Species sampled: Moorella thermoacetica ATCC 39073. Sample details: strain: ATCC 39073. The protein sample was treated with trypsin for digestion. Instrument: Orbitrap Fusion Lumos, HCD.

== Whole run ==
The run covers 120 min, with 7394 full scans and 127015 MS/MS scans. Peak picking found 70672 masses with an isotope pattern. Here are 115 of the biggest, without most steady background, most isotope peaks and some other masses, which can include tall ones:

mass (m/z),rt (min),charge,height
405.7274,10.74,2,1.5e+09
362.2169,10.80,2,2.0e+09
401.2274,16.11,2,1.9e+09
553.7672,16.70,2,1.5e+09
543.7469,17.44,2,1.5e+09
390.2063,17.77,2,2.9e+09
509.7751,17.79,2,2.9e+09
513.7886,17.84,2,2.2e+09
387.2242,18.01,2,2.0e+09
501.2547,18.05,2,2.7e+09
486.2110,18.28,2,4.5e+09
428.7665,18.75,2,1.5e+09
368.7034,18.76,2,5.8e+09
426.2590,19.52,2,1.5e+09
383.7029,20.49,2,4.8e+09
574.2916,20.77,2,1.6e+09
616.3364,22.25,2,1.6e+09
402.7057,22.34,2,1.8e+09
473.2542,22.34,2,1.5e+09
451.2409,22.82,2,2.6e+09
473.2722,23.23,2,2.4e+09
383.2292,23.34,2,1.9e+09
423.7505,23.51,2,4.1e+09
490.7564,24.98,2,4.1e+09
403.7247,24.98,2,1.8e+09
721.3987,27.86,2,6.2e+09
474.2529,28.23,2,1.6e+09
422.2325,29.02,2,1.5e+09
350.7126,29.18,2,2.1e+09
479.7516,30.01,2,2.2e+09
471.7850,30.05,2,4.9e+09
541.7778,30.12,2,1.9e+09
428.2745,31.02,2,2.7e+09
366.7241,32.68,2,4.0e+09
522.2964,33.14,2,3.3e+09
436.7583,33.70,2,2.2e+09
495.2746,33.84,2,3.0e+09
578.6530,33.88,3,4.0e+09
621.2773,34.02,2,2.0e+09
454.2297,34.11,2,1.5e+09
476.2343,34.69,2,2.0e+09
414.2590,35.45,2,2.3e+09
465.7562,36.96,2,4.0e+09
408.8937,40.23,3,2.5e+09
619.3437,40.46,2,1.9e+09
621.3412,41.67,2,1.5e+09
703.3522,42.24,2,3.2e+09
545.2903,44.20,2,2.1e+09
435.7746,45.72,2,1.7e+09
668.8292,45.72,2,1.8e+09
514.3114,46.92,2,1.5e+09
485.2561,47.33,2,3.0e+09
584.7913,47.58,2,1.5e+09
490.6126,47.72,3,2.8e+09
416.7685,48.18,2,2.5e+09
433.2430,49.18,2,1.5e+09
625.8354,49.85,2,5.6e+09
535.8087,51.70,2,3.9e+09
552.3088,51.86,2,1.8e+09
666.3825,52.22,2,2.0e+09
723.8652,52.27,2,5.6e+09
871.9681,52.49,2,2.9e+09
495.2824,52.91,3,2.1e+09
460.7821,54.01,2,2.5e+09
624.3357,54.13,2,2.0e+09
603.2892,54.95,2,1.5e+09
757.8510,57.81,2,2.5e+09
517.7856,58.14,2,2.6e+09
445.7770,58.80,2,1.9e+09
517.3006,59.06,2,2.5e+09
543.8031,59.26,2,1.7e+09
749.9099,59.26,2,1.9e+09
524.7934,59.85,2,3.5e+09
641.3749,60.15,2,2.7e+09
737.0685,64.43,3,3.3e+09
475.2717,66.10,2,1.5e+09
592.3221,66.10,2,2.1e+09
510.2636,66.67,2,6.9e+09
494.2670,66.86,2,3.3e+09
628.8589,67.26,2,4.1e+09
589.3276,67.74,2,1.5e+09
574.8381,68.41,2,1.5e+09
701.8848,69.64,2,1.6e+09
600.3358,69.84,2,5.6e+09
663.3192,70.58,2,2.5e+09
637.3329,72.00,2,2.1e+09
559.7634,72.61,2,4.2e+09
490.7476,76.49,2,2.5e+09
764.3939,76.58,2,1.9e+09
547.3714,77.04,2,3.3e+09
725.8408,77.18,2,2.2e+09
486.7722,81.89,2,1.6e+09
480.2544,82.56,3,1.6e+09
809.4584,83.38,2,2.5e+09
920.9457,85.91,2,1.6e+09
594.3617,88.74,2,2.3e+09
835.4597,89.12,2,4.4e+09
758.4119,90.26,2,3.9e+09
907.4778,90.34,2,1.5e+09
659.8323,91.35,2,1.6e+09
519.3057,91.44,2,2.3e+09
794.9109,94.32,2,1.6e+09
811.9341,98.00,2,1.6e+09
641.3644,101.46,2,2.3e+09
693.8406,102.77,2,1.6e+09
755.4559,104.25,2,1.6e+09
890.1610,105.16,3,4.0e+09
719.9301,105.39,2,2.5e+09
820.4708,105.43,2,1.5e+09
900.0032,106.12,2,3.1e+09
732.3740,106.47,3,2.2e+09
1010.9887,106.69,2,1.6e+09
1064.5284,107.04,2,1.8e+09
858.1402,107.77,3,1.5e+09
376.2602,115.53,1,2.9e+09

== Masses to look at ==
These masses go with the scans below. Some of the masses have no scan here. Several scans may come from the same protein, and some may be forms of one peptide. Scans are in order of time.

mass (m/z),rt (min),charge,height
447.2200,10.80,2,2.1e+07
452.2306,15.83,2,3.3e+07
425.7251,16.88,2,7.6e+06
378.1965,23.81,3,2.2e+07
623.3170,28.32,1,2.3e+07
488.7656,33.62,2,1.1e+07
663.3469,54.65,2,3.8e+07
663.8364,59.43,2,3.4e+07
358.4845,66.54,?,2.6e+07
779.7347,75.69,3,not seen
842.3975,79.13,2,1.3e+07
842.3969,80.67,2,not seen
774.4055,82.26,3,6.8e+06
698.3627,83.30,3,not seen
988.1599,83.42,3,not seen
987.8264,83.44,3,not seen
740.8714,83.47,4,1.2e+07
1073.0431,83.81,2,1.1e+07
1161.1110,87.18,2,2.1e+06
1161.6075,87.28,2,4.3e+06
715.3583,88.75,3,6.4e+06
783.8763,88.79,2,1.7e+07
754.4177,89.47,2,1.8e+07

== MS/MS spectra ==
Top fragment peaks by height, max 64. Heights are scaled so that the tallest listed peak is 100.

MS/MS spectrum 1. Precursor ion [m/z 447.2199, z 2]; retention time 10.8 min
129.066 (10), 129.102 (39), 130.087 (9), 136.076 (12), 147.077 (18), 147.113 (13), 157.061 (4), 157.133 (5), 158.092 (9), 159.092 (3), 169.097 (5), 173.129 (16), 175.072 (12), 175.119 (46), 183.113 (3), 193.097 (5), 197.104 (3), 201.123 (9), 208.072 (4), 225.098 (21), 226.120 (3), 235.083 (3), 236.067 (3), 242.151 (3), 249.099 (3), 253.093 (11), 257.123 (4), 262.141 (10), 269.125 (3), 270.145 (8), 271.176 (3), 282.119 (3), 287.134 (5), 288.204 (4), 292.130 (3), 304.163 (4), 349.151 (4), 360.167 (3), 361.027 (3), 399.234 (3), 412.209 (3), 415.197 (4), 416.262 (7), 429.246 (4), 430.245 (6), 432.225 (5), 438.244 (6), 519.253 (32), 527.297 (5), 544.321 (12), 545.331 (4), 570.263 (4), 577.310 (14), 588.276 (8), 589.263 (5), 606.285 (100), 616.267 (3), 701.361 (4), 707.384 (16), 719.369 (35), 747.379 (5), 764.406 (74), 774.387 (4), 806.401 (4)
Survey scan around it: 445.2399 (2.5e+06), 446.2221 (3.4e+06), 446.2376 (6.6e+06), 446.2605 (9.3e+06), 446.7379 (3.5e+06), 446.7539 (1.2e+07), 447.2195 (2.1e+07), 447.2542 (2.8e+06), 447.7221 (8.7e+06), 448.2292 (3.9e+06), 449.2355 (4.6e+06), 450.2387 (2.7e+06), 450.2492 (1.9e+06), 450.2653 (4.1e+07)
Candidate peptides:
1. SSLSSQER	0.99
From: Protein serine/threonine phosphatase (Moth_0909, Q2RK13)
Fragment annotation: 147.077 [a(2)+], 157.061 [b(2)-H2O+], 158.092 [y(1)-NH3+], 173.129 [SL-CO internal], 175.072 [b(2)+], 175.119 [y(1)+], 183.113 [SL-H2O internal], 201.123 [SL internal], 270.145 [b(3)-H2O+], 287.134 [y(2)-NH3+], 304.163 [y(2)+], 415.197 [y(3)-NH3+], 432.225 [y(3)+], 519.253 [y(4)+], 588.276 [y(5)-H2O+], 589.263 [y(5)-NH3+], 606.285 [y(5)+], 701.361 [y(6)-H2O+], 719.369 [y(6)+], 806.401 [y(7)+]
Another precursor seems to contribute: KGYQQIR/2 at m/z 446.75, with 288.204 [y(2)+], 416.262 [y(3)+], 544.321 [y(4)+], 707.384 [y(5)+], 764.406 [y(6)+]

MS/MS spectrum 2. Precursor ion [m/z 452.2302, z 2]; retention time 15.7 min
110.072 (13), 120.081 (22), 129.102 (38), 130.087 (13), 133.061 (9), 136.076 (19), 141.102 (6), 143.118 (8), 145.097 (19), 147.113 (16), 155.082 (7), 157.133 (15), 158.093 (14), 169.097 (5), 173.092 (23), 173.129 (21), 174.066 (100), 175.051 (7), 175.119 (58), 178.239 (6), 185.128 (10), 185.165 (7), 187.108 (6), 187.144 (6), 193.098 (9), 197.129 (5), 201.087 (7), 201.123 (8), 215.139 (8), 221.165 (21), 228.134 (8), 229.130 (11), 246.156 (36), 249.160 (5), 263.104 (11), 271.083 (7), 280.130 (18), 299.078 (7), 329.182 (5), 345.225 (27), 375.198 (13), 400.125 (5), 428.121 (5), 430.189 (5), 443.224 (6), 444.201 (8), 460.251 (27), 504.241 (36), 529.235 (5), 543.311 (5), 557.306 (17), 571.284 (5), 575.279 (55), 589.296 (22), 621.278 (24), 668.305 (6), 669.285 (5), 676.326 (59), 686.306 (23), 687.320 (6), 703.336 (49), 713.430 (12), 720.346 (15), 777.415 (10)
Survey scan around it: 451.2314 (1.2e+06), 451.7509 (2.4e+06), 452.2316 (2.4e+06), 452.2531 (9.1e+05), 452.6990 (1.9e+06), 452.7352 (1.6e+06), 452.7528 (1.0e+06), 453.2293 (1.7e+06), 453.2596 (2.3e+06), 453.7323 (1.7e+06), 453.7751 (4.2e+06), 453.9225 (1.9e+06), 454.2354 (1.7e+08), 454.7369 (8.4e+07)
Candidate peptides:
1. GGLTAEEAR	0.99
From: Protein serine/threonine phosphatase (Moth_0909, Q2RK13)
Fragment annotation: 158.093 [y(1)-NH3+], 175.119 [y(1)+], 228.134 [b(3)+], 229.130 [y(2)-NH3+], 246.156 [y(2)+], 329.182 [b(4)+], 375.198 [y(3)+], 443.224 [precursor-H2O++], 504.241 [y(4)+], 575.279 [y(5)+], 676.326 [y(6)+]

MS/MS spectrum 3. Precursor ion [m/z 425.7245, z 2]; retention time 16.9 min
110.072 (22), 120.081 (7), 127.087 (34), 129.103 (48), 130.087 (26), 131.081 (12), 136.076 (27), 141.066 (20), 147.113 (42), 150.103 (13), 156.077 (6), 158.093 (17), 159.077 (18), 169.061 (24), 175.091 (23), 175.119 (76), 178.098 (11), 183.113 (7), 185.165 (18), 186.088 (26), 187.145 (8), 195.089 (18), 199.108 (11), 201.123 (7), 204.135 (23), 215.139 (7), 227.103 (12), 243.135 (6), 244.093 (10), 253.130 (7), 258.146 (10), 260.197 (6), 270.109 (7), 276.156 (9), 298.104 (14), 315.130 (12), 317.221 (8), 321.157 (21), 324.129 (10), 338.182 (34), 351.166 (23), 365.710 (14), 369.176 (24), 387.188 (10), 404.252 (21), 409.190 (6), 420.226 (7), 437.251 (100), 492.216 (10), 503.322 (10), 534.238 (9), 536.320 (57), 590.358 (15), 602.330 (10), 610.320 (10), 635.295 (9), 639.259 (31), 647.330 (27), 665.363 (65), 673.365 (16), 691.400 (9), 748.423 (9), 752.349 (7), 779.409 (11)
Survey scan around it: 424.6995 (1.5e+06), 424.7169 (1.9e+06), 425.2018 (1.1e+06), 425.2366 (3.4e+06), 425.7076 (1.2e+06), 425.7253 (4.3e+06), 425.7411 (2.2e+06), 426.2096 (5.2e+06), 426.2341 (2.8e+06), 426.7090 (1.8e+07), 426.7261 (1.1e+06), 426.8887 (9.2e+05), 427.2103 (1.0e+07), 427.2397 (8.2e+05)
Candidate peptides:
1. ANEVVYR	0.99
From: Protein serine/threonine phosphatase (Moth_0909, Q2RK13)
Fragment annotation: 136.076 [Imm-Y], 158.093 [a(2)+], 169.061 [b(2)-NH3+], 175.119 [y(1)+], 186.088 [b(2)+], 244.093 [NE internal], 298.104 [b(3)-NH3+], 315.130 [b(3)+], 321.157 [y(2)-NH3+], 338.182 [y(2)+], 420.226 [y(3)-NH3+], 437.251 [y(3)+], 536.320 [y(4)+], 665.363 [y(5)+], 779.409 [y(6)+]

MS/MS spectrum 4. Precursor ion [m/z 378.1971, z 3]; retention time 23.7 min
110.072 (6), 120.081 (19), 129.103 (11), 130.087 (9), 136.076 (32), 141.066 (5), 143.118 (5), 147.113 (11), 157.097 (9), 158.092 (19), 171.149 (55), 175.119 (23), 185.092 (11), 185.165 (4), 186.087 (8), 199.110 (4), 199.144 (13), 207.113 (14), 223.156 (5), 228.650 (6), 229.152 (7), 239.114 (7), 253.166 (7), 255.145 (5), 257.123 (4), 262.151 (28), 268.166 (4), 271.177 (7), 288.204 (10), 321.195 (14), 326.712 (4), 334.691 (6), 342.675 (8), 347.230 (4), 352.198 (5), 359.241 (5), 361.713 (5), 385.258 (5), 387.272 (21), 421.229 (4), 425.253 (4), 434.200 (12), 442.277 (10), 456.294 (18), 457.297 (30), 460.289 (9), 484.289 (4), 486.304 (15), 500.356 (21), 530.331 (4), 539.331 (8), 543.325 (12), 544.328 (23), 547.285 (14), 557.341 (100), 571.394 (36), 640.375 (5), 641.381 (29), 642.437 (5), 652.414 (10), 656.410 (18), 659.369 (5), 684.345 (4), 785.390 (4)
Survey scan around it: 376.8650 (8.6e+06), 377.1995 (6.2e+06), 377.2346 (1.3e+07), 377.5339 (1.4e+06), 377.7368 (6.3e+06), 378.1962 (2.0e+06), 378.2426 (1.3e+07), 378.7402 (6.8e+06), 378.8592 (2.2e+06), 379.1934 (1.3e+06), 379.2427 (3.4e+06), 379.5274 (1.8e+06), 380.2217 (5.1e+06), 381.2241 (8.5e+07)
Candidate peptides:
1. AYLTHIGDSR	0.99
From: Protein serine/threonine phosphatase (Moth_0909, Q2RK13)
Fragment annotation: 110.072 [Imm-H], 136.076 [Imm-Y], 158.092 [y(1)-NH3+], 175.119 [y(1)+], 207.113 [a(2)+], 262.151 [y(2)+], 342.675 [y(6)++], 434.200 [y(4)+], 547.285 [y(5)+], 684.345 [y(6)+], 785.390 [y(7)+]
Another precursor seems to contribute: IPSPAIR/2 at m/z 377.23, with 288.204 [y(2)+], 359.241 [y(3)+], 456.294 [y(4)+], 543.325 [y(5)+], 640.375 [y(6)+]

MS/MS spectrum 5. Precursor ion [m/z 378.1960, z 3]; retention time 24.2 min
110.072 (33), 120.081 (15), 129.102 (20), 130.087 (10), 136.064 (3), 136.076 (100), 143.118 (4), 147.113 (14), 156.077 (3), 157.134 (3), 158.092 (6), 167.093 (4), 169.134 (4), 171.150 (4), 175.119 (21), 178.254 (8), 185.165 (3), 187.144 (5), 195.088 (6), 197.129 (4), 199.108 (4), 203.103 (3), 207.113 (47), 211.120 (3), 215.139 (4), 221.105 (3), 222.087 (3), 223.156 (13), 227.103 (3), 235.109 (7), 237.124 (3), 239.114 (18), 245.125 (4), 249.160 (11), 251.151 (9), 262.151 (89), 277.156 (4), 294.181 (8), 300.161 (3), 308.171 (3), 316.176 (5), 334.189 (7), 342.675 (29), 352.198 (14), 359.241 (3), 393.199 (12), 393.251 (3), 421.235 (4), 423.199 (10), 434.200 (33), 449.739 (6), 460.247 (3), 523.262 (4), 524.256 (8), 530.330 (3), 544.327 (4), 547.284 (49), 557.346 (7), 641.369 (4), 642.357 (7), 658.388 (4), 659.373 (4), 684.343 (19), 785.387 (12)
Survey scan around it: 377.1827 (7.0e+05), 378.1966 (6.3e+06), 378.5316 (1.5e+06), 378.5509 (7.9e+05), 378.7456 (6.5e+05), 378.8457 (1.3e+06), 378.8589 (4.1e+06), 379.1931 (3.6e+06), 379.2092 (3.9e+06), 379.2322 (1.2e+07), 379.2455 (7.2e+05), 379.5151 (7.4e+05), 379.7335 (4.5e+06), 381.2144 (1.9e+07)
Same precursor as scan 4. Recurring here: scan 4's y(1)+, y(2)+, y(4)+, y(5)+, y(6)+, y(6)++ and y(7)+.
Candidate peptides:
1. AYLTHIGDSR	0.99
From: Protein serine/threonine phosphatase (Moth_0909, Q2RK13)
Fragment annotation: 110.072 [Imm-H], 136.076 [Imm-Y], 158.092 [y(1)-NH3+], 175.119 [y(1)+], 187.144 [LT-CO internal], 197.129 [LT-H2O internal], 207.113 [a(2)+], 211.120 [TH-CO internal], 215.139 [LT internal], 221.105 [TH-H2O internal], 223.156 [HI-CO internal], 235.109 [b(2)+], 239.114 [TH internal], 245.125 [y(2)-NH3+], 249.160 [YL-CO internal], 251.151 [HI internal], 262.151 [y(2)+], 277.156 [YL internal], 300.161 [y(8)+++], 308.171 [HIG internal], 334.189 [LTH-H2O internal], 342.675 [y(6)++], 352.198 [LTH internal], 393.199 [y(7)++], 423.199 [HIGD internal], 434.200 [y(4)+], 449.739 [y(8)++], 547.284 [y(5)+], 684.343 [y(6)+], 785.387 [y(7)+]

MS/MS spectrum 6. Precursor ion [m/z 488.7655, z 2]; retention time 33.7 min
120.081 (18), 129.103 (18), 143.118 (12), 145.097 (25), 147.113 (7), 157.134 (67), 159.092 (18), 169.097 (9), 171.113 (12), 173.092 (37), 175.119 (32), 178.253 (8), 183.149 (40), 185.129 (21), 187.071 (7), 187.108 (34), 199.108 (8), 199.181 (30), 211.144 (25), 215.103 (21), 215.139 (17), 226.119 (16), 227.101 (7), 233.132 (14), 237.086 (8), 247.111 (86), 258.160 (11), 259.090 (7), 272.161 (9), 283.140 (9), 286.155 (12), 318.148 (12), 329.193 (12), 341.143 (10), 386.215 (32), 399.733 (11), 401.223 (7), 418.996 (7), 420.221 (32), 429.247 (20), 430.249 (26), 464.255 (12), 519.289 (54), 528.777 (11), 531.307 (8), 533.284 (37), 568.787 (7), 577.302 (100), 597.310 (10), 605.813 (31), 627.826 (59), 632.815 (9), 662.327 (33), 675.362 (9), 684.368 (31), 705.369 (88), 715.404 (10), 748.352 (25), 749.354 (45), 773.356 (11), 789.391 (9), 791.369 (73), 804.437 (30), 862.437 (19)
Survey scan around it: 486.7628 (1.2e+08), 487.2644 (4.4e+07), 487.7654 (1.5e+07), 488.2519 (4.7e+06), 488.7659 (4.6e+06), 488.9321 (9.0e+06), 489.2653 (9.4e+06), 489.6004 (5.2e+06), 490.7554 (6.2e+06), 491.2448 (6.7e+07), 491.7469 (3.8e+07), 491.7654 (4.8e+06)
Candidate peptides:
1. TAVWVTGSR	0.99
From: Protein serine/threonine phosphatase (Moth_0909, Q2RK13)
Fragment annotation: 145.097 [a(2)+], 159.092 [Imm-W], 173.092 [b(2)+], 175.119 [y(1)+], 272.161 [b(3)+], 420.221 [y(4)+], 519.289 [y(5)+], 705.369 [y(6)+], 804.437 [y(7)+]

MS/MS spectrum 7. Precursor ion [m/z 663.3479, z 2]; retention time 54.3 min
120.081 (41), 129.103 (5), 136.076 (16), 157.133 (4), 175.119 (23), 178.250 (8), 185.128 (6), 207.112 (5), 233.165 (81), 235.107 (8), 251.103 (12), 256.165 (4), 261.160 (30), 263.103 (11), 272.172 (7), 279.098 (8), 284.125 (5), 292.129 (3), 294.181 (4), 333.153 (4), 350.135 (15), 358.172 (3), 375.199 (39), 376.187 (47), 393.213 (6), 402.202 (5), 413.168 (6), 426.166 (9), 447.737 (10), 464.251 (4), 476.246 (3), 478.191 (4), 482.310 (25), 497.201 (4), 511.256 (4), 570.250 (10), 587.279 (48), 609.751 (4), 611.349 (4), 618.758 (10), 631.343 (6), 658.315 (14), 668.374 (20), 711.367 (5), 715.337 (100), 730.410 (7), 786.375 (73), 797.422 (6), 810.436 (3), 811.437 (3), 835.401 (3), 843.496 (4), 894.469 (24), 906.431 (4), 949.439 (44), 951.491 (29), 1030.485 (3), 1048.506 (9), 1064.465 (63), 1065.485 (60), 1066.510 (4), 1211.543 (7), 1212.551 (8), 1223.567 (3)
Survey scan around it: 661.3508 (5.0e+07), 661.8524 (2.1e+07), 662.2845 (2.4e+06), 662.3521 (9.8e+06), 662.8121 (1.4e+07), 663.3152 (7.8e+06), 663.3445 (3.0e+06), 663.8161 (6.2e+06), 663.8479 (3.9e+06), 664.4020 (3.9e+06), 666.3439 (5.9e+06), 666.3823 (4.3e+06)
Candidate peptides:
1. LFNGPEGEPLPR	0.99
From: Protein serine/threonine phosphatase (Moth_0909, Q2RK13)
Fragment annotation: 120.081 [Imm-F], 175.119 [y(1)+], 233.165 [a(2)+], 261.160 [b(2)+], 272.172 [y(2)+], 284.125 [GPE internal], 358.172 [b(3)-NH3+], 375.199 [b(3)+], 413.168 [PEGE internal], 447.737 [y(8)++], 476.246 [y(9)++], 482.310 [y(4)+], 611.349 [y(5)+], 658.315 [b(6)+], 668.374 [y(6)+], 715.337 [b(7)+], 797.422 [y(7)+], 894.469 [y(8)+], 951.491 [y(9)+], 1048.506 [y(10)-NH3+]

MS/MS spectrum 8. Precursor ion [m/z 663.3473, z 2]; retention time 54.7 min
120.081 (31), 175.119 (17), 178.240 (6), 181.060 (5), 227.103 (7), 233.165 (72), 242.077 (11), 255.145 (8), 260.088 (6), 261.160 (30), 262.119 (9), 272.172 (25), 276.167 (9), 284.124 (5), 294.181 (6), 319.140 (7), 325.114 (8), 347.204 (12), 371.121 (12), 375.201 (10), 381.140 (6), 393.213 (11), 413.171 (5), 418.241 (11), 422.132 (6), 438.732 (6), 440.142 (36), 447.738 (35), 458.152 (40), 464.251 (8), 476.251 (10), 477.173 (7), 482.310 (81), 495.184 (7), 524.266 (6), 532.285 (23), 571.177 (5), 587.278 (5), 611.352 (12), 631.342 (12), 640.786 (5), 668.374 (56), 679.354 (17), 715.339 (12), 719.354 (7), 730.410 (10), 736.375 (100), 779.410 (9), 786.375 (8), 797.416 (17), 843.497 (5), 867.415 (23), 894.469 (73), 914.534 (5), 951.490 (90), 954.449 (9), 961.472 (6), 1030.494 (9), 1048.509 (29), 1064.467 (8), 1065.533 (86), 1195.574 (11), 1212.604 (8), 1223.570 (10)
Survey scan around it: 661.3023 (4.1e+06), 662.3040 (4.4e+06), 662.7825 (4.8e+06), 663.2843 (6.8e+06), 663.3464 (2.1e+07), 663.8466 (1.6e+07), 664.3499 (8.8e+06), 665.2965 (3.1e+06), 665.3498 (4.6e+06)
Same precursor as scan 7 and at about the same time. Shared peaks include that scan's y(4)+, y(5)+, y(6)+, y(7)+, y(8)+, y(8)++, y(9)+ and y(9)++.
Candidate peptides:
1. LFNGPEGEPLPR	0.99
From: Protein serine/threonine phosphatase (Moth_0909, Q2RK13)
Fragment annotation: 120.081 [Imm-F], 175.119 [y(1)+], 227.103 [PE internal], 233.165 [a(2)+], 255.145 [y(2)-NH3+], 261.160 [b(2)+], 262.119 [FN internal], 272.172 [y(2)+], 284.124 [GPE internal], 319.140 [FNG internal], 347.204 [a(3)+], 375.201 [b(3)+], 413.171 [PEGE internal], 438.732 [y(8)-H2O++], 447.738 [y(8)++], 476.251 [y(9)++], 482.310 [y(4)+], 524.266 [y(10)-H2O++], 611.352 [y(5)+], 668.374 [y(6)+], 715.339 [b(7)+], 779.410 [y(7)-H2O+], 797.416 [y(7)+], 894.469 [y(8)+], 951.490 [y(9)+], 1048.509 [y(10)-NH3+], 1065.533 [y(10)+], 1195.574 [y(11)-NH3+], 1212.604 [y(11)+]

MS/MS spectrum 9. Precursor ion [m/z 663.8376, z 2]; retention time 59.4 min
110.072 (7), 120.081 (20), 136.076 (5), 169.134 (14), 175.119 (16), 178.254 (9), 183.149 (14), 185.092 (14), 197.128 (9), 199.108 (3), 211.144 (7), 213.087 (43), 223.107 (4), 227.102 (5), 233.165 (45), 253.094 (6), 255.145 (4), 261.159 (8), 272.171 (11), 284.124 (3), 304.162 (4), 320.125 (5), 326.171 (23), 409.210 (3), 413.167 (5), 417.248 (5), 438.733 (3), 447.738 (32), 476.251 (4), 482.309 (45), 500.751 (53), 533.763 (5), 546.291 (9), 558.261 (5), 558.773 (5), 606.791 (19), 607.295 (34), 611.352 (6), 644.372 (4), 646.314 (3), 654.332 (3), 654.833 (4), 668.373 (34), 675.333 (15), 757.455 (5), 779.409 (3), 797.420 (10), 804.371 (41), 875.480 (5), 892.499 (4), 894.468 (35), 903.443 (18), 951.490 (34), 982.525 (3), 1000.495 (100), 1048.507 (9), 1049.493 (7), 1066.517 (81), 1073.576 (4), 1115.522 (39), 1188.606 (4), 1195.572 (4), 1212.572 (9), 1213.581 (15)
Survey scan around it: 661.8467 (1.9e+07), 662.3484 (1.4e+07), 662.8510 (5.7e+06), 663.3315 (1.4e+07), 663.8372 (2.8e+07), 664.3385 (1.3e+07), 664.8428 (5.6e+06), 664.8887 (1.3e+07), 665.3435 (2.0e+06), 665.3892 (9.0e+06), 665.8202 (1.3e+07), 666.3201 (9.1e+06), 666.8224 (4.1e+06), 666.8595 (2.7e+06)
Relative to scan 7, this peptide measures about 0.98 Da heavier. Recurring here: that scan's y(4)+, y(5)+, y(6)+, y(7)+, y(8)+, y(8)++, y(9)+ and y(9)++.
Candidate peptides:
1. LFN(deam)GPEGEPLPR	0.99
From: Protein serine/threonine phosphatase (Moth_0909, Q2RK13)
Fragment annotation: 120.081 [Imm-F], 175.119 [y(1)+], 183.149 [PL-CO internal], 199.108 [PE-CO internal], 211.144 [PL internal], 227.102 [PE internal], 233.165 [a(2)+], 255.145 [y(2)-NH3+], 261.159 [b(2)+], 272.171 [y(2)+], 284.124 [GPE internal], 320.125 [FN(deam)G internal], 413.167 [PEGE internal], 438.733 [y(8)-H2O++], 447.738 [y(8)++], 476.251 [y(9)++], 482.309 [y(4)+], 533.763 [y(10)++], 607.295 [y(11)++], 611.352 [y(5)+], 654.833 [precursor-H2O++], 668.373 [y(6)+], 779.409 [y(7)-H2O+], 797.420 [y(7)+], 894.468 [y(8)+], 951.490 [y(9)+], 1048.507 [y(10)-H2O+], 1049.493 [y(10)-NH3+], 1066.517 [y(10)+], 1195.572 [y(11)-H2O+], 1213.581 [y(11)+]

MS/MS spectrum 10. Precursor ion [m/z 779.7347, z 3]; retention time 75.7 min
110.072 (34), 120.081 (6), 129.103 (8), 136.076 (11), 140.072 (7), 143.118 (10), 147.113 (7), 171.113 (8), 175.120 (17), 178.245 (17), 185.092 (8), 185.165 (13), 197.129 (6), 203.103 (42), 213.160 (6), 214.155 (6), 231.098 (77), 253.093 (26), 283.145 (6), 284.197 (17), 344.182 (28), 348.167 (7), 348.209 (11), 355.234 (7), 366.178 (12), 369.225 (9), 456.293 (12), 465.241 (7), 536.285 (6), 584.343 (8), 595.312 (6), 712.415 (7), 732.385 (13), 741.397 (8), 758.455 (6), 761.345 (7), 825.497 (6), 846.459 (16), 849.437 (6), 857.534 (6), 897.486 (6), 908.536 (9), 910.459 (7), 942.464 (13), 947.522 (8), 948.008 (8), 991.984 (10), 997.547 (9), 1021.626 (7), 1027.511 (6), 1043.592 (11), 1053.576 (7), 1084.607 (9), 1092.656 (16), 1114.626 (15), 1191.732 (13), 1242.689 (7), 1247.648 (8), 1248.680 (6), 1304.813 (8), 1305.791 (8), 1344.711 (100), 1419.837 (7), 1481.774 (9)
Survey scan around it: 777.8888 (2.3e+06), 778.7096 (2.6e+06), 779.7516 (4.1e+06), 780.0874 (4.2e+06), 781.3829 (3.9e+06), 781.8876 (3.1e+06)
Candidate peptides:
1. GLLAVADGM(ox)GGHQAGEVASQLALR	0.90
From: Protein serine/threonine phosphatase (Moth_0909, Q2RK13)
Fragment annotation: 110.072 [Imm-H], 143.118 [a(2)+], 171.113 [b(2)+], 175.120 [y(1)+], 284.197 [b(3)+], 355.234 [b(4)+], 758.455 [y(7)+], 849.437 [y(17)++], 857.534 [y(8)+], 910.459 [y(19)-CH4SO++], 942.464 [y(19)++], 991.984 [y(20)++], 1027.511 [y(21)++], 1043.592 [y(10)+], 1114.626 [y(11)+], 1242.689 [y(12)+]

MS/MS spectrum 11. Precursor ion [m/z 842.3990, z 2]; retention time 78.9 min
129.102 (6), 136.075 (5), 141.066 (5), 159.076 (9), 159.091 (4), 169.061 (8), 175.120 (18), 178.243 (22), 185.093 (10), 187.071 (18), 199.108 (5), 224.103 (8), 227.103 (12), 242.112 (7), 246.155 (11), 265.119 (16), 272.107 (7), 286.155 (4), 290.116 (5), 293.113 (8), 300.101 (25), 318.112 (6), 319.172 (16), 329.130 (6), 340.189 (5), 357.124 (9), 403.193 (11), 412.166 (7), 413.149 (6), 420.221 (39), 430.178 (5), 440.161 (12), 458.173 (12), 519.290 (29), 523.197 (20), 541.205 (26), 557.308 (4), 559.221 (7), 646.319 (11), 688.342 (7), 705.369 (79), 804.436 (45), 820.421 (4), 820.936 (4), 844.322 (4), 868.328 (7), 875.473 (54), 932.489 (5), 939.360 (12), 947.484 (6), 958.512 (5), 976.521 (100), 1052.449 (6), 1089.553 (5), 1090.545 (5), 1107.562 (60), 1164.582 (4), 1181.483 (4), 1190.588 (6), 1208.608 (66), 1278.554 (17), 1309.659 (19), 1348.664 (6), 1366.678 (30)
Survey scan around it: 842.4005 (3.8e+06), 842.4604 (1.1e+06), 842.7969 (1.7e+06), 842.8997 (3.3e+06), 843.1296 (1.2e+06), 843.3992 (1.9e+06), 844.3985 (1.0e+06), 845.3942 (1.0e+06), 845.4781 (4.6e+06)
Relative to scan 6, this peptide measures about 707.27 Da heavier. Recurring here: scan 6's y(1)+, y(4)+, y(5)+, y(6)+ and y(7)+.
Candidate peptides:
1. EGMGTTMTAVWVTGSR	0.99
From: Protein serine/threonine phosphatase (Moth_0909, Q2RK13)
Fragment annotation: 159.076 [a(2)+], 159.091 [Imm-W], 169.061 [b(2)-H2O+], 175.120 [y(1)+], 187.071 [b(2)+], 286.155 [VW internal], 290.116 [a(3)+], 300.101 [b(3)-H2O+], 318.112 [b(3)+], 319.172 [y(3)+], 357.124 [b(4)-H2O+], 403.193 [y(4)-NH3+], 420.221 [y(4)+], 458.173 [b(5)-H2O+], 519.290 [y(5)+], 559.221 [b(6)-H2O+], 688.342 [y(6)-NH3+], 705.369 [y(6)+], 804.436 [y(7)+], 875.473 [y(8)+], 958.512 [y(9)-H2O+], 976.521 [y(9)+], 1089.553 [y(10)-H2O+], 1090.545 [y(10)-NH3+], 1107.562 [y(10)+], 1190.588 [y(11)-H2O+], 1208.608 [y(11)+], 1309.659 [y(12)+], 1348.664 [y(13)-H2O+], 1366.678 [y(13)+]

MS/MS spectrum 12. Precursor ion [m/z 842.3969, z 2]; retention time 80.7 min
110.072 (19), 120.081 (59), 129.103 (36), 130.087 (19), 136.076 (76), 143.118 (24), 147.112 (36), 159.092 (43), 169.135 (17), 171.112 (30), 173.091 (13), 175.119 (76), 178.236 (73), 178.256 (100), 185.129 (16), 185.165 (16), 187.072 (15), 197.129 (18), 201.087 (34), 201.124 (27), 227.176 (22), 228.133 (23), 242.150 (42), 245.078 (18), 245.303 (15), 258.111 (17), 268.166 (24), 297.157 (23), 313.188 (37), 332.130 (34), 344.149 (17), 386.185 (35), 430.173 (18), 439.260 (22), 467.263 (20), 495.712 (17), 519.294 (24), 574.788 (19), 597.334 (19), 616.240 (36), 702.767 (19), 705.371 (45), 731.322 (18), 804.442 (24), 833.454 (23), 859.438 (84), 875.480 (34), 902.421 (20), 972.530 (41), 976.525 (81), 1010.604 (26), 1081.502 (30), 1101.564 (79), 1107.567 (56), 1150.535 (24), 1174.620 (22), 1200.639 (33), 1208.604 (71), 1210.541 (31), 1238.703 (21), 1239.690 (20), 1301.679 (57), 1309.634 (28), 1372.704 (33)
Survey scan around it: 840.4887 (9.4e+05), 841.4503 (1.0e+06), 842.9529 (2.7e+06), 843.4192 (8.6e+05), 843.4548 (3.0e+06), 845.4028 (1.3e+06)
Same precursor as scan 11, but 2 min later. Shared peaks include that scan's y(1)+, y(5)+, y(6)+, y(7)+, y(8)+, y(9)+, y(10)+ and y(11)+.
Candidate peptides:
1. EGMGTTMTAVWVTGSR	0.99
From: Protein serine/threonine phosphatase (Moth_0909, Q2RK13)
Fragment annotation: 159.092 [Imm-W], 175.119 [y(1)+], 187.072 [b(2)+], 519.294 [y(5)+], 705.371 [y(6)+], 804.442 [y(7)+], 875.480 [y(8)+], 976.525 [y(9)+], 1107.567 [y(10)+], 1208.604 [y(11)+]
Another precursor seems to contribute: AVAAATVELPEVMVER/2 at m/z 842.95, with 171.112 [b(2)+], 242.150 [b(3)+], 313.188 [b(4)+], 859.438 [y(7)+], 1101.564 [y(9)+], 1200.639 [y(10)+], 1301.679 [y(11)+]

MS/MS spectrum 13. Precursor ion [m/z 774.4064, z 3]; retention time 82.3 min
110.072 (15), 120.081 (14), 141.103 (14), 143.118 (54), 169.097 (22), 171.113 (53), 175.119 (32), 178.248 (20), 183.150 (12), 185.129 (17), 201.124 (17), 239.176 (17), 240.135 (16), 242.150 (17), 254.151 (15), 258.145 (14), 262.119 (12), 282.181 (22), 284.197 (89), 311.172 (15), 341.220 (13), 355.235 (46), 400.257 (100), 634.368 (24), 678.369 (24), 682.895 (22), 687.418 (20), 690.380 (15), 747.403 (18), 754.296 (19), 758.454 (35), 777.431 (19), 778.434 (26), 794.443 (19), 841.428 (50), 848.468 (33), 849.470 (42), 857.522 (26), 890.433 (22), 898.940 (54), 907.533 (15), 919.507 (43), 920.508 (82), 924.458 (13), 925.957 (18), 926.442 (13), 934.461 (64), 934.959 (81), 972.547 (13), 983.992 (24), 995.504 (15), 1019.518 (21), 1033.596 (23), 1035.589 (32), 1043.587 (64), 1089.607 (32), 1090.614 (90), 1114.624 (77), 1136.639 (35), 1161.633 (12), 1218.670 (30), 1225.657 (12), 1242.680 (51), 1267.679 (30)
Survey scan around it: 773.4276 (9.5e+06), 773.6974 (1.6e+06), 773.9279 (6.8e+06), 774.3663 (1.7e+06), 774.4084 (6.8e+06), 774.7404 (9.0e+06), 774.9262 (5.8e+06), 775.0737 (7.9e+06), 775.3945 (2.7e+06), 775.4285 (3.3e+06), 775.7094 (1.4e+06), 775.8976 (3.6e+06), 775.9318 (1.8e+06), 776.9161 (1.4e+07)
Against scan 10, the neutral mass is about 15.98 Da lighter. The peaks in common include scan 10's b(3)+, b(4)+, y(1)+, y(7)+, y(8)+, y(10)+, y(11)+ and y(12)+. Moved by the same mass, divided by the ion's charge: scan 10's y(17)++ to 841.428, y(19)++ to 934.461, y(20)++ to 983.992, y(21)++ to 1019.518.
Candidate peptides:
1. GLLAVADGMGGHQAGEVASQLALR	0.99
From: Protein serine/threonine phosphatase (Moth_0909, Q2RK13)
Fragment annotation: 110.072 [Imm-H], 143.118 [a(2)+], 171.113 [b(2)+], 175.119 [y(1)+], 185.129 [LA internal], 240.135 [VAS-H2O internal], 242.150 [QL internal], 258.145 [VAS internal], 284.197 [b(3)+], 355.235 [b(4)+], 687.418 [y(6)+], 690.380 [y(13)++], 747.403 [y(15)++], 758.454 [y(7)+], 841.428 [y(17)++], 857.522 [y(8)+], 890.433 [y(18)-NH3++], 898.940 [y(18)++], 924.458 [b(11)-H2O+], 934.461 [y(19)++], 934.959 [y(19)++ M+1], 983.992 [y(20)++], 1019.518 [y(21)++], 1043.587 [y(10)+], 1114.624 [y(11)+], 1225.657 [y(12)-NH3+], 1242.680 [y(12)+]
Another precursor seems to contribute: APIMTGALGSTFIAAK/2 at m/z 774.93, with 169.097 [b(2)+], 282.181 [b(3)+], 794.443 [y(8)+], 907.533 [y(9)+], 1035.589 [y(11)+], 1136.639 [y(12)+], 1267.679 [y(13)+]

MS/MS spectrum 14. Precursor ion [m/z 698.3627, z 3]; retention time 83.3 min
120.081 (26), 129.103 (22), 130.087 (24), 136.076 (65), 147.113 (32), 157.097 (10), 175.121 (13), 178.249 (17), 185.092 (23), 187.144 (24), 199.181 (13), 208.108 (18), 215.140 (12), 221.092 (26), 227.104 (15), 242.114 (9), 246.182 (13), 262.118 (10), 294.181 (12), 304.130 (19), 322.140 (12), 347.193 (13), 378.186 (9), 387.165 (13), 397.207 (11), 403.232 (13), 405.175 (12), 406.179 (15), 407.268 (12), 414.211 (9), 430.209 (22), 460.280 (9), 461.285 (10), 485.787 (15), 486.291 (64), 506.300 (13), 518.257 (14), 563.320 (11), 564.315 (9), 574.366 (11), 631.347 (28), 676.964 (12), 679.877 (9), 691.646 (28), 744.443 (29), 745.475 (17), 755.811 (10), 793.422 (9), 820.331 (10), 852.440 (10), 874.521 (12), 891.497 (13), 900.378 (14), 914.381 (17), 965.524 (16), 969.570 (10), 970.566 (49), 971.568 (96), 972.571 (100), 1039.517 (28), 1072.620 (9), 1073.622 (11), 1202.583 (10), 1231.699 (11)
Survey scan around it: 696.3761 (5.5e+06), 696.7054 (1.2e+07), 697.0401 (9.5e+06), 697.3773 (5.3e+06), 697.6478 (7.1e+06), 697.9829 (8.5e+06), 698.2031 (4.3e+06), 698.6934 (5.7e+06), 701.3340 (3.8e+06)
Candidate peptides:
1. TGLVRPGNEDYFILDVER	0.85
2. none of these	0.15
From: Protein serine/threonine phosphatase (Moth_0909, Q2RK13)
Fragment annotation: 120.081 [Imm-F], 136.076 [Imm-Y], 175.121 [y(1)+], 403.232 [y(3)+], 518.257 [y(4)+], 631.347 [y(5)+], 891.497 [y(7)+], 1039.517 [b(10)+], 1202.583 [b(11)+]

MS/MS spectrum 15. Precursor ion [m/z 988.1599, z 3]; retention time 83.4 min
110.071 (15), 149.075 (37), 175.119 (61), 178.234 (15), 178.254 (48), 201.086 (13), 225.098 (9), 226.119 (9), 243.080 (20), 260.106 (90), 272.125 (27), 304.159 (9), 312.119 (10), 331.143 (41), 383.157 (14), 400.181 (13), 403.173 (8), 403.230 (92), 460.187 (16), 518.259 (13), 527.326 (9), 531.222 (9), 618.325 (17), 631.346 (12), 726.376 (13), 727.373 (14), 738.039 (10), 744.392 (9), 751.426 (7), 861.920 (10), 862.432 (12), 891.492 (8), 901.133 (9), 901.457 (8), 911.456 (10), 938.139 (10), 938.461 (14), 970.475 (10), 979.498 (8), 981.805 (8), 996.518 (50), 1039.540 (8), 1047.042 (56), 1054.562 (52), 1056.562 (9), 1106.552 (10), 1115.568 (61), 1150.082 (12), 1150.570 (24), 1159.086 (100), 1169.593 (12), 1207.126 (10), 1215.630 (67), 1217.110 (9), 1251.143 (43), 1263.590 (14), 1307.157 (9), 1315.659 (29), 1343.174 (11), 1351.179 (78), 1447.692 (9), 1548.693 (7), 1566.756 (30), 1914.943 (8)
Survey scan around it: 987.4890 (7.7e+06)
Candidate peptides:
1. MQAEALSHTGLVRPGNEDYFILDVER as its M+2 isotope	0.99
From: Protein serine/threonine phosphatase (Moth_0909, Q2RK13)
Fragment annotation: 110.071 [Imm-H], 175.119 [y(1)+], 201.086 [AE internal], 225.098 [SH internal], 243.080 [b(2)-NH3+], 260.106 [b(2)+], 272.125 [AEA internal], 304.159 [y(2)+], 331.143 [b(3)+], 400.181 [QAEA internal], 403.230 [y(3)+], 460.187 [b(4)+], 518.259 [y(4)+], 531.222 [b(5)+], 631.346 [y(5)+], 861.920 [y(14)++], 891.492 [y(7)+], 911.456 [y(15)++], 981.805 [precursor-NH3+++], 996.518 [y(17)++], 1047.042 [y(18)++], 1054.562 [y(8)+], 1106.552 [y(19)-H2O++], 1115.568 [y(19)++], 1150.082 [y(20)-H2O++], 1150.570 [y(20)-NH3++], 1159.086 [y(20)++], 1169.593 [y(9)+], 1207.126 [y(21)-NH3++], 1215.630 [y(21)++], 1251.143 [y(22)++], 1307.157 [y(23)-NH3++], 1315.659 [y(23)++], 1351.179 [y(24)++], 1566.756 [y(13)+]

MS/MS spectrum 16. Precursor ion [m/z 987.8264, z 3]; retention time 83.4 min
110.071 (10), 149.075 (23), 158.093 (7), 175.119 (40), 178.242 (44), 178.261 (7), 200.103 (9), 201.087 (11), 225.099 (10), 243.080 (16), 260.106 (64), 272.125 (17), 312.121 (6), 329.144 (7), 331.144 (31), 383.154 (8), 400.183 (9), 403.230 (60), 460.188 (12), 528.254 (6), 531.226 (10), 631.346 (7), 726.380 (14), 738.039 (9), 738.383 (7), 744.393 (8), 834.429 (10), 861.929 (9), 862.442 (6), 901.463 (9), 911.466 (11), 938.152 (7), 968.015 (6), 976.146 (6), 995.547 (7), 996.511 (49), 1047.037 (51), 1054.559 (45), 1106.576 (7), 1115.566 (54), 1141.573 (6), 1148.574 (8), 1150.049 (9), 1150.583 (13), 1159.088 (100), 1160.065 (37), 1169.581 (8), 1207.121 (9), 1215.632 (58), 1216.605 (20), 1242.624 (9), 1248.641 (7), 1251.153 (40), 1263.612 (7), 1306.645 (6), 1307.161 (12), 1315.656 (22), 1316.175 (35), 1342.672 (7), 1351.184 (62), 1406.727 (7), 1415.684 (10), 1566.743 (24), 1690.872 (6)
Candidate peptides:
1. MQAEALSHTGLVRPGNEDYFILDVER as its M+1 isotope	0.99
From: Protein serine/threonine phosphatase (Moth_0909, Q2RK13)
Fragment annotation: 110.071 [Imm-H], 158.093 [y(1)-NH3+], 175.119 [y(1)+], 200.103 [QA internal], 201.087 [AE internal], 225.099 [SH internal], 243.080 [b(2)-NH3+], 260.106 [b(2)+], 272.125 [AEA internal], 329.144 [QAE internal], 331.144 [b(3)+], 400.183 [QAEA internal], 403.230 [y(3)+], 460.188 [b(4)+], 531.226 [b(5)+], 631.346 [y(5)+], 861.929 [y(14)++], 911.466 [y(15)++], 968.015 [y(16)++], 996.511 [y(17)++], 1047.037 [y(18)++], 1054.559 [y(8)+], 1106.576 [y(19)-H2O++], 1115.566 [y(19)++], 1150.583 [y(20)-NH3++], 1159.088 [y(20)++], 1169.581 [y(9)+], 1207.121 [y(21)-NH3++], 1215.632 [y(21)++], 1242.624 [y(22)-NH3++], 1251.153 [y(22)++], 1306.645 [y(23)-H2O++], 1307.161 [y(23)-NH3++], 1315.656 [y(23)++], 1342.672 [y(24)-NH3++], 1351.184 [y(24)++], 1406.727 [y(25)-NH3++], 1566.743 [y(13)+]

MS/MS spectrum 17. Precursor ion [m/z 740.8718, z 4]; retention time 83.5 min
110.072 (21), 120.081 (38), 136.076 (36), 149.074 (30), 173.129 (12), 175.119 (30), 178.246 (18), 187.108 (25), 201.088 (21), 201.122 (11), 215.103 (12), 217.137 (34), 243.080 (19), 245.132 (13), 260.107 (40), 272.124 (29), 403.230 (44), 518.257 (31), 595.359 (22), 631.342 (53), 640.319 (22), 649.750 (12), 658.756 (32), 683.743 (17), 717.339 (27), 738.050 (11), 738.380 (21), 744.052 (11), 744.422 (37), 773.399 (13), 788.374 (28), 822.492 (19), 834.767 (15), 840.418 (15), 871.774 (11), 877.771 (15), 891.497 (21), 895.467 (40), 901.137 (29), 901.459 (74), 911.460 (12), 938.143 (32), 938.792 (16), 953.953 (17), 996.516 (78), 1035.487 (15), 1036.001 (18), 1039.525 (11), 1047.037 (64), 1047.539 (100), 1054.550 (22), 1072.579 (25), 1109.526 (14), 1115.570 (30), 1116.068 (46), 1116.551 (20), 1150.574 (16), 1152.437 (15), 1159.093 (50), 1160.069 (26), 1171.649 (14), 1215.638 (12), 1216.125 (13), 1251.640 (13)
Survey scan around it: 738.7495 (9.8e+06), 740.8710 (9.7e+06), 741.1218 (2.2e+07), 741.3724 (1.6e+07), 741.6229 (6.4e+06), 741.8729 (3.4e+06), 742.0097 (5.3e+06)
Against scan 14, the neutral mass is about 867.39 Da heavier. The peaks in common include that scan's y(1)+, y(3)+, y(4)+, y(5)+ and y(7)+.
Candidate peptides:
1. MQAEALSHTGLVRPGNEDYFILDVER	0.99
From: Protein serine/threonine phosphatase (Moth_0909, Q2RK13)
Fragment annotation: 110.072 [Imm-H], 120.081 [Imm-F], 136.076 [Imm-Y], 173.129 [LS-CO internal], 175.119 [y(1)+], 187.108 [DV-CO internal], 201.088 [AE internal], 201.122 [LS internal], 215.103 [DV internal], 243.080 [b(2)-NH3+], 260.107 [b(2)+], 272.124 [AEA internal], 403.230 [y(3)+], 518.257 [y(4)+], 631.342 [y(5)+], 744.052 [y(19)+++], 744.422 [y(6)+], 891.497 [y(7)+], 901.137 [y(24)+++], 911.460 [y(15)++], 953.953 [b(18)++], 996.516 [y(17)++], 1035.487 [b(19)++], 1047.037 [y(18)++], 1047.539 [y(18)++ M+1], 1054.550 [y(8)+], 1115.570 [y(19)++], 1116.068 [y(19)++ M+1], 1150.574 [y(20)-NH3++], 1159.093 [y(20)++], 1215.638 [y(21)++]

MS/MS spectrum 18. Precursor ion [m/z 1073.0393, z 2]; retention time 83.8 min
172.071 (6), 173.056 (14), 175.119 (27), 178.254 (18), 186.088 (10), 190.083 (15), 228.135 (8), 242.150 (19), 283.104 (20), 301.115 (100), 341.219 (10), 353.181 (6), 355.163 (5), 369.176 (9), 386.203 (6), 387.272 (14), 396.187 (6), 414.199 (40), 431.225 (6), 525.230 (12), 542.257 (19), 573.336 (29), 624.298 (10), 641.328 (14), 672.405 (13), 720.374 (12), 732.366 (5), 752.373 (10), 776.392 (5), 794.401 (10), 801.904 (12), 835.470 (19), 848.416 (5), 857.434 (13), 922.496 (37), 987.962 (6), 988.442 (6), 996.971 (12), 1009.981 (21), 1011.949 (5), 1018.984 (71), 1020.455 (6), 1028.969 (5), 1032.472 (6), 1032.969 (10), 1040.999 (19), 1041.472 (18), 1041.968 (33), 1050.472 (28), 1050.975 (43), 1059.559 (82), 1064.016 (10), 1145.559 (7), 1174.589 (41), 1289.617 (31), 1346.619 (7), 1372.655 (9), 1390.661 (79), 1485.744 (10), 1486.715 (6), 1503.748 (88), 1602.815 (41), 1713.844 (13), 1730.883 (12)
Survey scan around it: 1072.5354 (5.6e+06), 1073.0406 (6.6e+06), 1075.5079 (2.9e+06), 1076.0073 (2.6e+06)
Candidate peptides:
1. DGQLQVLTDDHSYVGELVR as its M+1 isotope	0.99
From: Protein serine/threonine phosphatase (Moth_0909, Q2RK13)
Fragment annotation: 173.056 [b(2)+], 175.119 [y(1)+], 186.088 [GQ internal], 228.135 [QV internal], 242.150 [QL internal], 283.104 [b(3)-H2O+], 301.115 [b(3)+], 341.219 [LQV internal], 386.203 [a(4)+], 387.272 [y(3)+], 396.187 [b(4)-H2O+], 414.199 [b(4)+], 525.230 [b(5)-NH3+], 542.257 [b(5)+], 573.336 [y(5)+], 624.298 [b(6)-NH3+], 641.328 [b(6)+], 672.405 [y(6)+], 752.373 [y(13)++], 801.904 [y(14)++], 835.470 [y(7)+], 857.434 [y(15)-NH3++], 922.496 [y(8)+], 1059.559 [y(9)+], 1064.016 [precursor-NH3++], 1174.589 [y(10)+], 1289.617 [y(11)+], 1372.655 [y(12)-H2O+], 1390.661 [y(12)+], 1485.744 [y(13)-H2O+], 1486.715 [y(13)-NH3+], 1503.748 [y(13)+], 1602.815 [y(14)+], 1713.844 [y(15)-NH3+], 1730.883 [y(15)+]

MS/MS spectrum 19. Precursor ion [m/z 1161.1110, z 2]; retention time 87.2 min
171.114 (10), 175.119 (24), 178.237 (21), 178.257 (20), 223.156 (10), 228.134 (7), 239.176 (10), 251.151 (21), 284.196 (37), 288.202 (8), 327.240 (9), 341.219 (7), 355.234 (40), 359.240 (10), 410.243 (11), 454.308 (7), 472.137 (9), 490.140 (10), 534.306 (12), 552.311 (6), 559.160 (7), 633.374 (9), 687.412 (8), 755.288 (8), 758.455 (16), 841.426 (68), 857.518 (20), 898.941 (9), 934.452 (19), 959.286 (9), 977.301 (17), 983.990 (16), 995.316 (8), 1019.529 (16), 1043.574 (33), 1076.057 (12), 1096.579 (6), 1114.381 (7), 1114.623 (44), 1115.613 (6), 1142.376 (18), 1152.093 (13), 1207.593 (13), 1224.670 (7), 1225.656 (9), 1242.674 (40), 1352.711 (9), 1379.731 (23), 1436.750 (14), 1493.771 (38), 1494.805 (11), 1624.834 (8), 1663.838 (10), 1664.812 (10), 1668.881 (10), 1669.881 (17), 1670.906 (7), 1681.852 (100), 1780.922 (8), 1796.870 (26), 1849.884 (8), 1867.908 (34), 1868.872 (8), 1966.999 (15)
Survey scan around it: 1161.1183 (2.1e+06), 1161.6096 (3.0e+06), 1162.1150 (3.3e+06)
The same neutral mass as scan 13, at another charge, but 5 min later. Shared peaks include scan 13's y(10)+, y(11)+, y(12)+, y(17)++, y(18)++, y(19)++, y(20)++ and y(21)++.
Candidate peptides:
1. GLLAVADGMGGHQAGEVASQLALR	0.99
From: Protein serine/threonine phosphatase (Moth_0909, Q2RK13)
Fragment annotation: 171.114 [b(2)+], 175.119 [y(1)+], 284.196 [b(3)+], 288.202 [y(2)+], 327.240 [a(4)+], 355.234 [b(4)+], 359.240 [y(3)+], 454.308 [b(5)+], 687.412 [y(6)+], 758.455 [y(7)+], 841.426 [y(17)++], 857.518 [y(8)+], 898.941 [y(18)++], 934.452 [y(19)++], 983.990 [y(20)++], 1019.529 [y(21)++], 1043.574 [y(10)+], 1076.057 [y(22)++], 1114.623 [y(11)+], 1152.093 [precursor-H2O++], 1207.593 [b(13)+], 1224.670 [y(12)-H2O+], 1225.656 [y(12)-NH3+], 1242.674 [y(12)+], 1379.731 [y(13)+], 1436.750 [y(14)+], 1493.771 [y(15)+], 1624.834 [y(16)+], 1663.838 [y(17)-H2O+], 1664.812 [y(17)-NH3+], 1681.852 [y(17)+], 1796.870 [y(18)+], 1849.884 [b(20)+], 1867.908 [y(19)+], 1966.999 [y(20)+]

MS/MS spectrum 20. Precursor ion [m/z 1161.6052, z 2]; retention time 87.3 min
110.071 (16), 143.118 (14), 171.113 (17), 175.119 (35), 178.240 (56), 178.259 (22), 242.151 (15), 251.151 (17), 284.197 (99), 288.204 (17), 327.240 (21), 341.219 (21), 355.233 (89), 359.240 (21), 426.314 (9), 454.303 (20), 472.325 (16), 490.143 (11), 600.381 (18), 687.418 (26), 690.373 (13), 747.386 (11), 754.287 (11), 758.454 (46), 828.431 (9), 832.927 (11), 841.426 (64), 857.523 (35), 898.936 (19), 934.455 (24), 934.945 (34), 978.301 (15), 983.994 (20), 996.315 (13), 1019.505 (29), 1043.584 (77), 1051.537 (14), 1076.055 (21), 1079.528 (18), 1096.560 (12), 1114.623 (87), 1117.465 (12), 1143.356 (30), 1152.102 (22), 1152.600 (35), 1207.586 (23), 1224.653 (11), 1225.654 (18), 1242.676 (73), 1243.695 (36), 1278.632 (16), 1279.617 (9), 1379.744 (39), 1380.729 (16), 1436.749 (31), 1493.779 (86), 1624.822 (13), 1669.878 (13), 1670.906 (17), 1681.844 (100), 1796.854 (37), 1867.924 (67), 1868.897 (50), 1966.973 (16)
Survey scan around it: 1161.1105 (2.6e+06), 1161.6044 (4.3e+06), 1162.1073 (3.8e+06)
Candidate peptides:
1. GLLAVADGMGGHQAGEVASQLALR as its M+1 isotope	0.99
From: Protein serine/threonine phosphatase (Moth_0909, Q2RK13)
Fragment annotation: 110.071 [Imm-H], 143.118 [a(2)+], 171.113 [b(2)+], 175.119 [y(1)+], 242.151 [QL internal], 284.197 [b(3)+], 288.204 [y(2)+], 327.240 [a(4)+], 355.233 [b(4)+], 359.240 [y(3)+], 454.303 [b(5)+], 472.325 [y(4)+], 600.381 [y(5)+], 687.418 [y(6)+], 690.373 [y(13)++], 747.386 [y(15)++], 758.454 [y(7)+], 828.431 [b(9)+], 841.426 [y(17)++], 857.523 [y(8)+], 898.936 [y(18)++], 934.455 [y(19)++], 983.994 [y(20)++], 1019.505 [y(21)++], 1043.584 [y(10)+], 1051.537 [a(12)+], 1076.055 [y(22)++], 1079.528 [b(12)+], 1114.623 [y(11)+], 1152.102 [precursor-H2O++], 1152.600 [precursor-NH3++], 1207.586 [b(13)+], 1224.653 [y(12)-H2O+], 1225.654 [y(12)-NH3+], 1242.676 [y(12)+], 1278.632 [b(14)+], 1379.744 [y(13)+], 1436.749 [y(14)+], 1493.779 [y(15)+], 1624.822 [y(16)+], 1681.844 [y(17)+], 1796.854 [y(18)+], 1867.924 [y(19)+], 1966.973 [y(20)+]

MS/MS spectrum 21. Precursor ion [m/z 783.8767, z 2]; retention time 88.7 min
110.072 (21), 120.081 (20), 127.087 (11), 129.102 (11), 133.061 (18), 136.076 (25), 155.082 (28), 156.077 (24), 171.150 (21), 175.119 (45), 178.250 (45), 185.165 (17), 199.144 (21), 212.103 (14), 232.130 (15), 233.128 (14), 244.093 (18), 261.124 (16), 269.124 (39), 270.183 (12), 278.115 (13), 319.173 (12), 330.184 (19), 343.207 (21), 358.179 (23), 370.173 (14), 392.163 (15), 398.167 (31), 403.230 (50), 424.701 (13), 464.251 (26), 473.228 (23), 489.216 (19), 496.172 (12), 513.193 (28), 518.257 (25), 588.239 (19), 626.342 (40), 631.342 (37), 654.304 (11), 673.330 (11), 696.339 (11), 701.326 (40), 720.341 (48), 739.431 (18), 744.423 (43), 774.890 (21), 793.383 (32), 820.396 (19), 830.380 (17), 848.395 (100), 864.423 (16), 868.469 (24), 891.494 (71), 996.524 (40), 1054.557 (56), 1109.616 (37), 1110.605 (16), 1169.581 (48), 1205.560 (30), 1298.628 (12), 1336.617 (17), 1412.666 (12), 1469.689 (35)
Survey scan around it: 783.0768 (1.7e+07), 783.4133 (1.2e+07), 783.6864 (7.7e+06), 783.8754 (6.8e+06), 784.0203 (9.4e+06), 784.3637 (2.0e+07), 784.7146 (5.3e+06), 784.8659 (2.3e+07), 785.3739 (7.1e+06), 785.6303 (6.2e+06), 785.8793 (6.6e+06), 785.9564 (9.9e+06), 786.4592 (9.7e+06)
Against scan 14, the neutral mass is about 526.33 Da lighter. Recurring here: that scan's y(1)+, y(3)+, y(4)+, y(5)+ and y(7)+. Shifted by that mass: scan 14's b(10)+ to 513.193 (b(5)+ here).
Candidate peptides:
1. PGNEDYFILDVER	0.99
From: Protein serine/threonine phosphatase (Moth_0909, Q2RK13)
Fragment annotation: 120.081 [Imm-F], 127.087 [a(2)+], 136.076 [Imm-Y], 155.082 [b(2)+], 175.119 [y(1)+], 269.124 [b(3)+], 370.173 [a(4)+], 398.167 [b(4)+], 403.230 [y(3)+], 496.172 [b(5)-NH3+], 513.193 [b(5)+], 518.257 [y(4)+], 631.342 [y(5)+], 744.423 [y(6)+], 891.494 [y(7)+], 1054.557 [y(8)+], 1169.581 [y(9)+], 1298.628 [y(10)+], 1412.666 [y(11)+], 1469.689 [y(12)+]

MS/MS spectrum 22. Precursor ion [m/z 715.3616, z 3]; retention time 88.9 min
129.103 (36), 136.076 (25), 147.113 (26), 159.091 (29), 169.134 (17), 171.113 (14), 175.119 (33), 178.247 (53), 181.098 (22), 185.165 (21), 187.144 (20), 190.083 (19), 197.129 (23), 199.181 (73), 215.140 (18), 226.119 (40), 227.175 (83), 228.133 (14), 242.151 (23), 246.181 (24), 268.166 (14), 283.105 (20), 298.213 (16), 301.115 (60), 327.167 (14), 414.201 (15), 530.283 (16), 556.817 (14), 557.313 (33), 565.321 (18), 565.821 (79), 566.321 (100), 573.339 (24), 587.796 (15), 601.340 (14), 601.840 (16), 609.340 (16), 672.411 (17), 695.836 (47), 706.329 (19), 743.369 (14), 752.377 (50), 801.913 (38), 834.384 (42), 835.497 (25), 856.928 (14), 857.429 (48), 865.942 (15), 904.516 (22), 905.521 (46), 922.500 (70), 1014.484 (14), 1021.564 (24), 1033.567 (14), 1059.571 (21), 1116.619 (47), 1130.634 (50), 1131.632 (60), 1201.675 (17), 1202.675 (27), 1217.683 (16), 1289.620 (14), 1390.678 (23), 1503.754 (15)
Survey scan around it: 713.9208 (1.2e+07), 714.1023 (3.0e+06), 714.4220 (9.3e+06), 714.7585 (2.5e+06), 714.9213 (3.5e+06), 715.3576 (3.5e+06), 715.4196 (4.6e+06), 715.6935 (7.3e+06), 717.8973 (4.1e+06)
Candidate peptides:
1. DGQLQVLTDDHSYVGELVR	0.99
From: Protein serine/threonine phosphatase (Moth_0909, Q2RK13)
Fragment annotation: 136.076 [Imm-Y], 175.119 [y(1)+], 283.105 [b(3)-H2O+], 301.115 [b(3)+], 414.201 [b(4)+], 530.283 [y(9)++], 573.339 [y(5)+], 587.796 [y(10)++], 672.411 [y(6)+], 695.836 [y(12)++], 743.369 [y(13)-H2O++], 752.377 [y(13)++], 801.913 [y(14)++], 856.928 [y(15)-H2O++], 857.429 [y(15)-NH3++], 865.942 [y(15)++], 922.500 [y(8)+], 1059.571 [y(9)+], 1289.620 [y(11)+], 1390.678 [y(12)+], 1503.754 [y(13)+]

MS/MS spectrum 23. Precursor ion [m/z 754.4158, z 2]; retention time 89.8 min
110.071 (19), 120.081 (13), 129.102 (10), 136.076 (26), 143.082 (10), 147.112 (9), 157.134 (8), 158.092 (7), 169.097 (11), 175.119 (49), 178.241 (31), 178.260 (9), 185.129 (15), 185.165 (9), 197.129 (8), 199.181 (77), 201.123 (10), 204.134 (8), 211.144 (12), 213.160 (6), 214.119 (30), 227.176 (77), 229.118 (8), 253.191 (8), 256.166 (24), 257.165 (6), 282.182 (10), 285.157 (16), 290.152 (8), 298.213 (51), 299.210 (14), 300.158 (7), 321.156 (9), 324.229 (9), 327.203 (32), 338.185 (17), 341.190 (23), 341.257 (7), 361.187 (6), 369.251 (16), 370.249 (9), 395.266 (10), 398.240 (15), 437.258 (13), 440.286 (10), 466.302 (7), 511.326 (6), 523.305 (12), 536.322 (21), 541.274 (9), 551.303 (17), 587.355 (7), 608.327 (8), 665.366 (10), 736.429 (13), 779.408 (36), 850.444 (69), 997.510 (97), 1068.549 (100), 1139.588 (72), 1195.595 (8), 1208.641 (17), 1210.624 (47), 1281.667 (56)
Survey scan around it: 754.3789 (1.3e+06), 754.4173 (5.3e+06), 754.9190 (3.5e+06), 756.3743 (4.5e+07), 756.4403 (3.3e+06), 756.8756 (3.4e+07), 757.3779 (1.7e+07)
Compared with scan 3, this peptide measures about 657.38 Da heavier. Shared peaks include scan 3's y(1)+, y(2)+, y(4)+, y(5)+ and y(6)+.
Candidate peptides:
1. LLAAAAFANEVVYR	0.99
From: Protein serine/threonine phosphatase (Moth_0909, Q2RK13)
Fragment annotation: 120.081 [Imm-F], 136.076 [Imm-Y], 143.082 [AA internal], 157.134 [LA-CO internal], 158.092 [y(1)-NH3+], 175.119 [y(1)+], 185.129 [LA internal], 199.181 [a(2)+], 201.123 [EV-CO internal], 214.119 [AAA internal], 227.176 [b(2)+], 229.118 [EV internal], 256.166 [LAA internal], 285.157 [AAAA internal], 290.152 [AAF internal], 298.213 [b(3)+], 321.156 [y(2)-NH3+], 327.203 [LAAA internal], 338.185 [y(2)+], 341.257 [a(4)+], 361.187 [AAAF internal], 369.251 [b(4)+], 440.286 [b(5)+], 511.326 [b(6)+], 536.322 [y(4)+], 665.366 [y(5)+], 779.408 [y(6)+], 850.444 [y(7)+], 997.510 [y(8)+], 1068.549 [y(9)+], 1139.588 [y(10)+], 1210.624 [y(11)+], 1281.667 [y(12)+]

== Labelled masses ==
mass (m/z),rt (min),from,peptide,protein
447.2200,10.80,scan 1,SSLSSQER,Protein serine/threonine phosphatase (Q2RK13)
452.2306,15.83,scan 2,GGLTAEEAR,Protein serine/threonine phosphatase (Q2RK13)
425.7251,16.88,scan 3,ANEVVYR,Protein serine/threonine phosphatase (Q2RK13)
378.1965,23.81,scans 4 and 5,AYLTHIGDSR,Protein serine/threonine phosphatase (Q2RK13)
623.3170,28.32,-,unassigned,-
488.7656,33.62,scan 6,TAVWVTGSR,Protein serine/threonine phosphatase (Q2RK13)
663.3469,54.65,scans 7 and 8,LFNGPEGEPLPR,Protein serine/threonine phosphatase (Q2RK13)
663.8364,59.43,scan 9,LFN(deam)GPEGEPLPR,Protein serine/threonine phosphatase (Q2RK13)
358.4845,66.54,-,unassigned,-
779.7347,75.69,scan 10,GLLAVADGM(ox)GGHQAGEVASQLALR,Protein serine/threonine phosphatase (Q2RK13)
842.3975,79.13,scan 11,EGMGTTMTAVWVTGSR,Protein serine/threonine phosphatase (Q2RK13)
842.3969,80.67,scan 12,EGMGTTMTAVWVTGSR,Protein serine/threonine phosphatase (Q2RK13)
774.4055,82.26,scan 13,GLLAVADGMGGHQAGEVASQLALR,Protein serine/threonine phosphatase (Q2RK13)
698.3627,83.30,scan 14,TGLVRPGNEDYFILDVER,Protein serine/threonine phosphatase (Q2RK13)
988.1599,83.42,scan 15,MQAEALSHTGLVRPGNEDYFILDVER as its M+2 isotope,Protein serine/threonine phosphatase (Q2RK13)
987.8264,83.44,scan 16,MQAEALSHTGLVRPGNEDYFILDVER as its M+1 isotope,Protein serine/threonine phosphatase (Q2RK13)
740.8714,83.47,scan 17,MQAEALSHTGLVRPGNEDYFILDVER,Protein serine/threonine phosphatase (Q2RK13)
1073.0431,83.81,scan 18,DGQLQVLTDDHSYVGELVR as its M+1 isotope,Protein serine/threonine phosphatase (Q2RK13)
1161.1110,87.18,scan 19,GLLAVADGMGGHQAGEVASQLALR,Protein serine/threonine phosphatase (Q2RK13)
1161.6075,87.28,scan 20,GLLAVADGMGGHQAGEVASQLALR as its M+1 isotope,Protein serine/threonine phosphatase (Q2RK13)
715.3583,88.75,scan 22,DGQLQVLTDDHSYVGELVR,Protein serine/threonine phosphatase (Q2RK13)
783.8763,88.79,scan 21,PGNEDYFILDVER,Protein serine/threonine phosphatase (Q2RK13)
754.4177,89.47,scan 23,LLAAAAFANEVVYR,Protein serine/threonine phosphatase (Q2RK13)

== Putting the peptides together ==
- Scans 1, 2, 3, 4, 5, 6, 7, 8, 9, 10, 11, 12, 13, 14, 15, 16, 17, 18, 19, 20, 21, 22 and 23: 13 peptides of Protein serine/threonine phosphatase (Moth_0909, Q2RK13). These scans cover residues 1-50, 56-115, 121-139 and 141-149 of its 236 residues.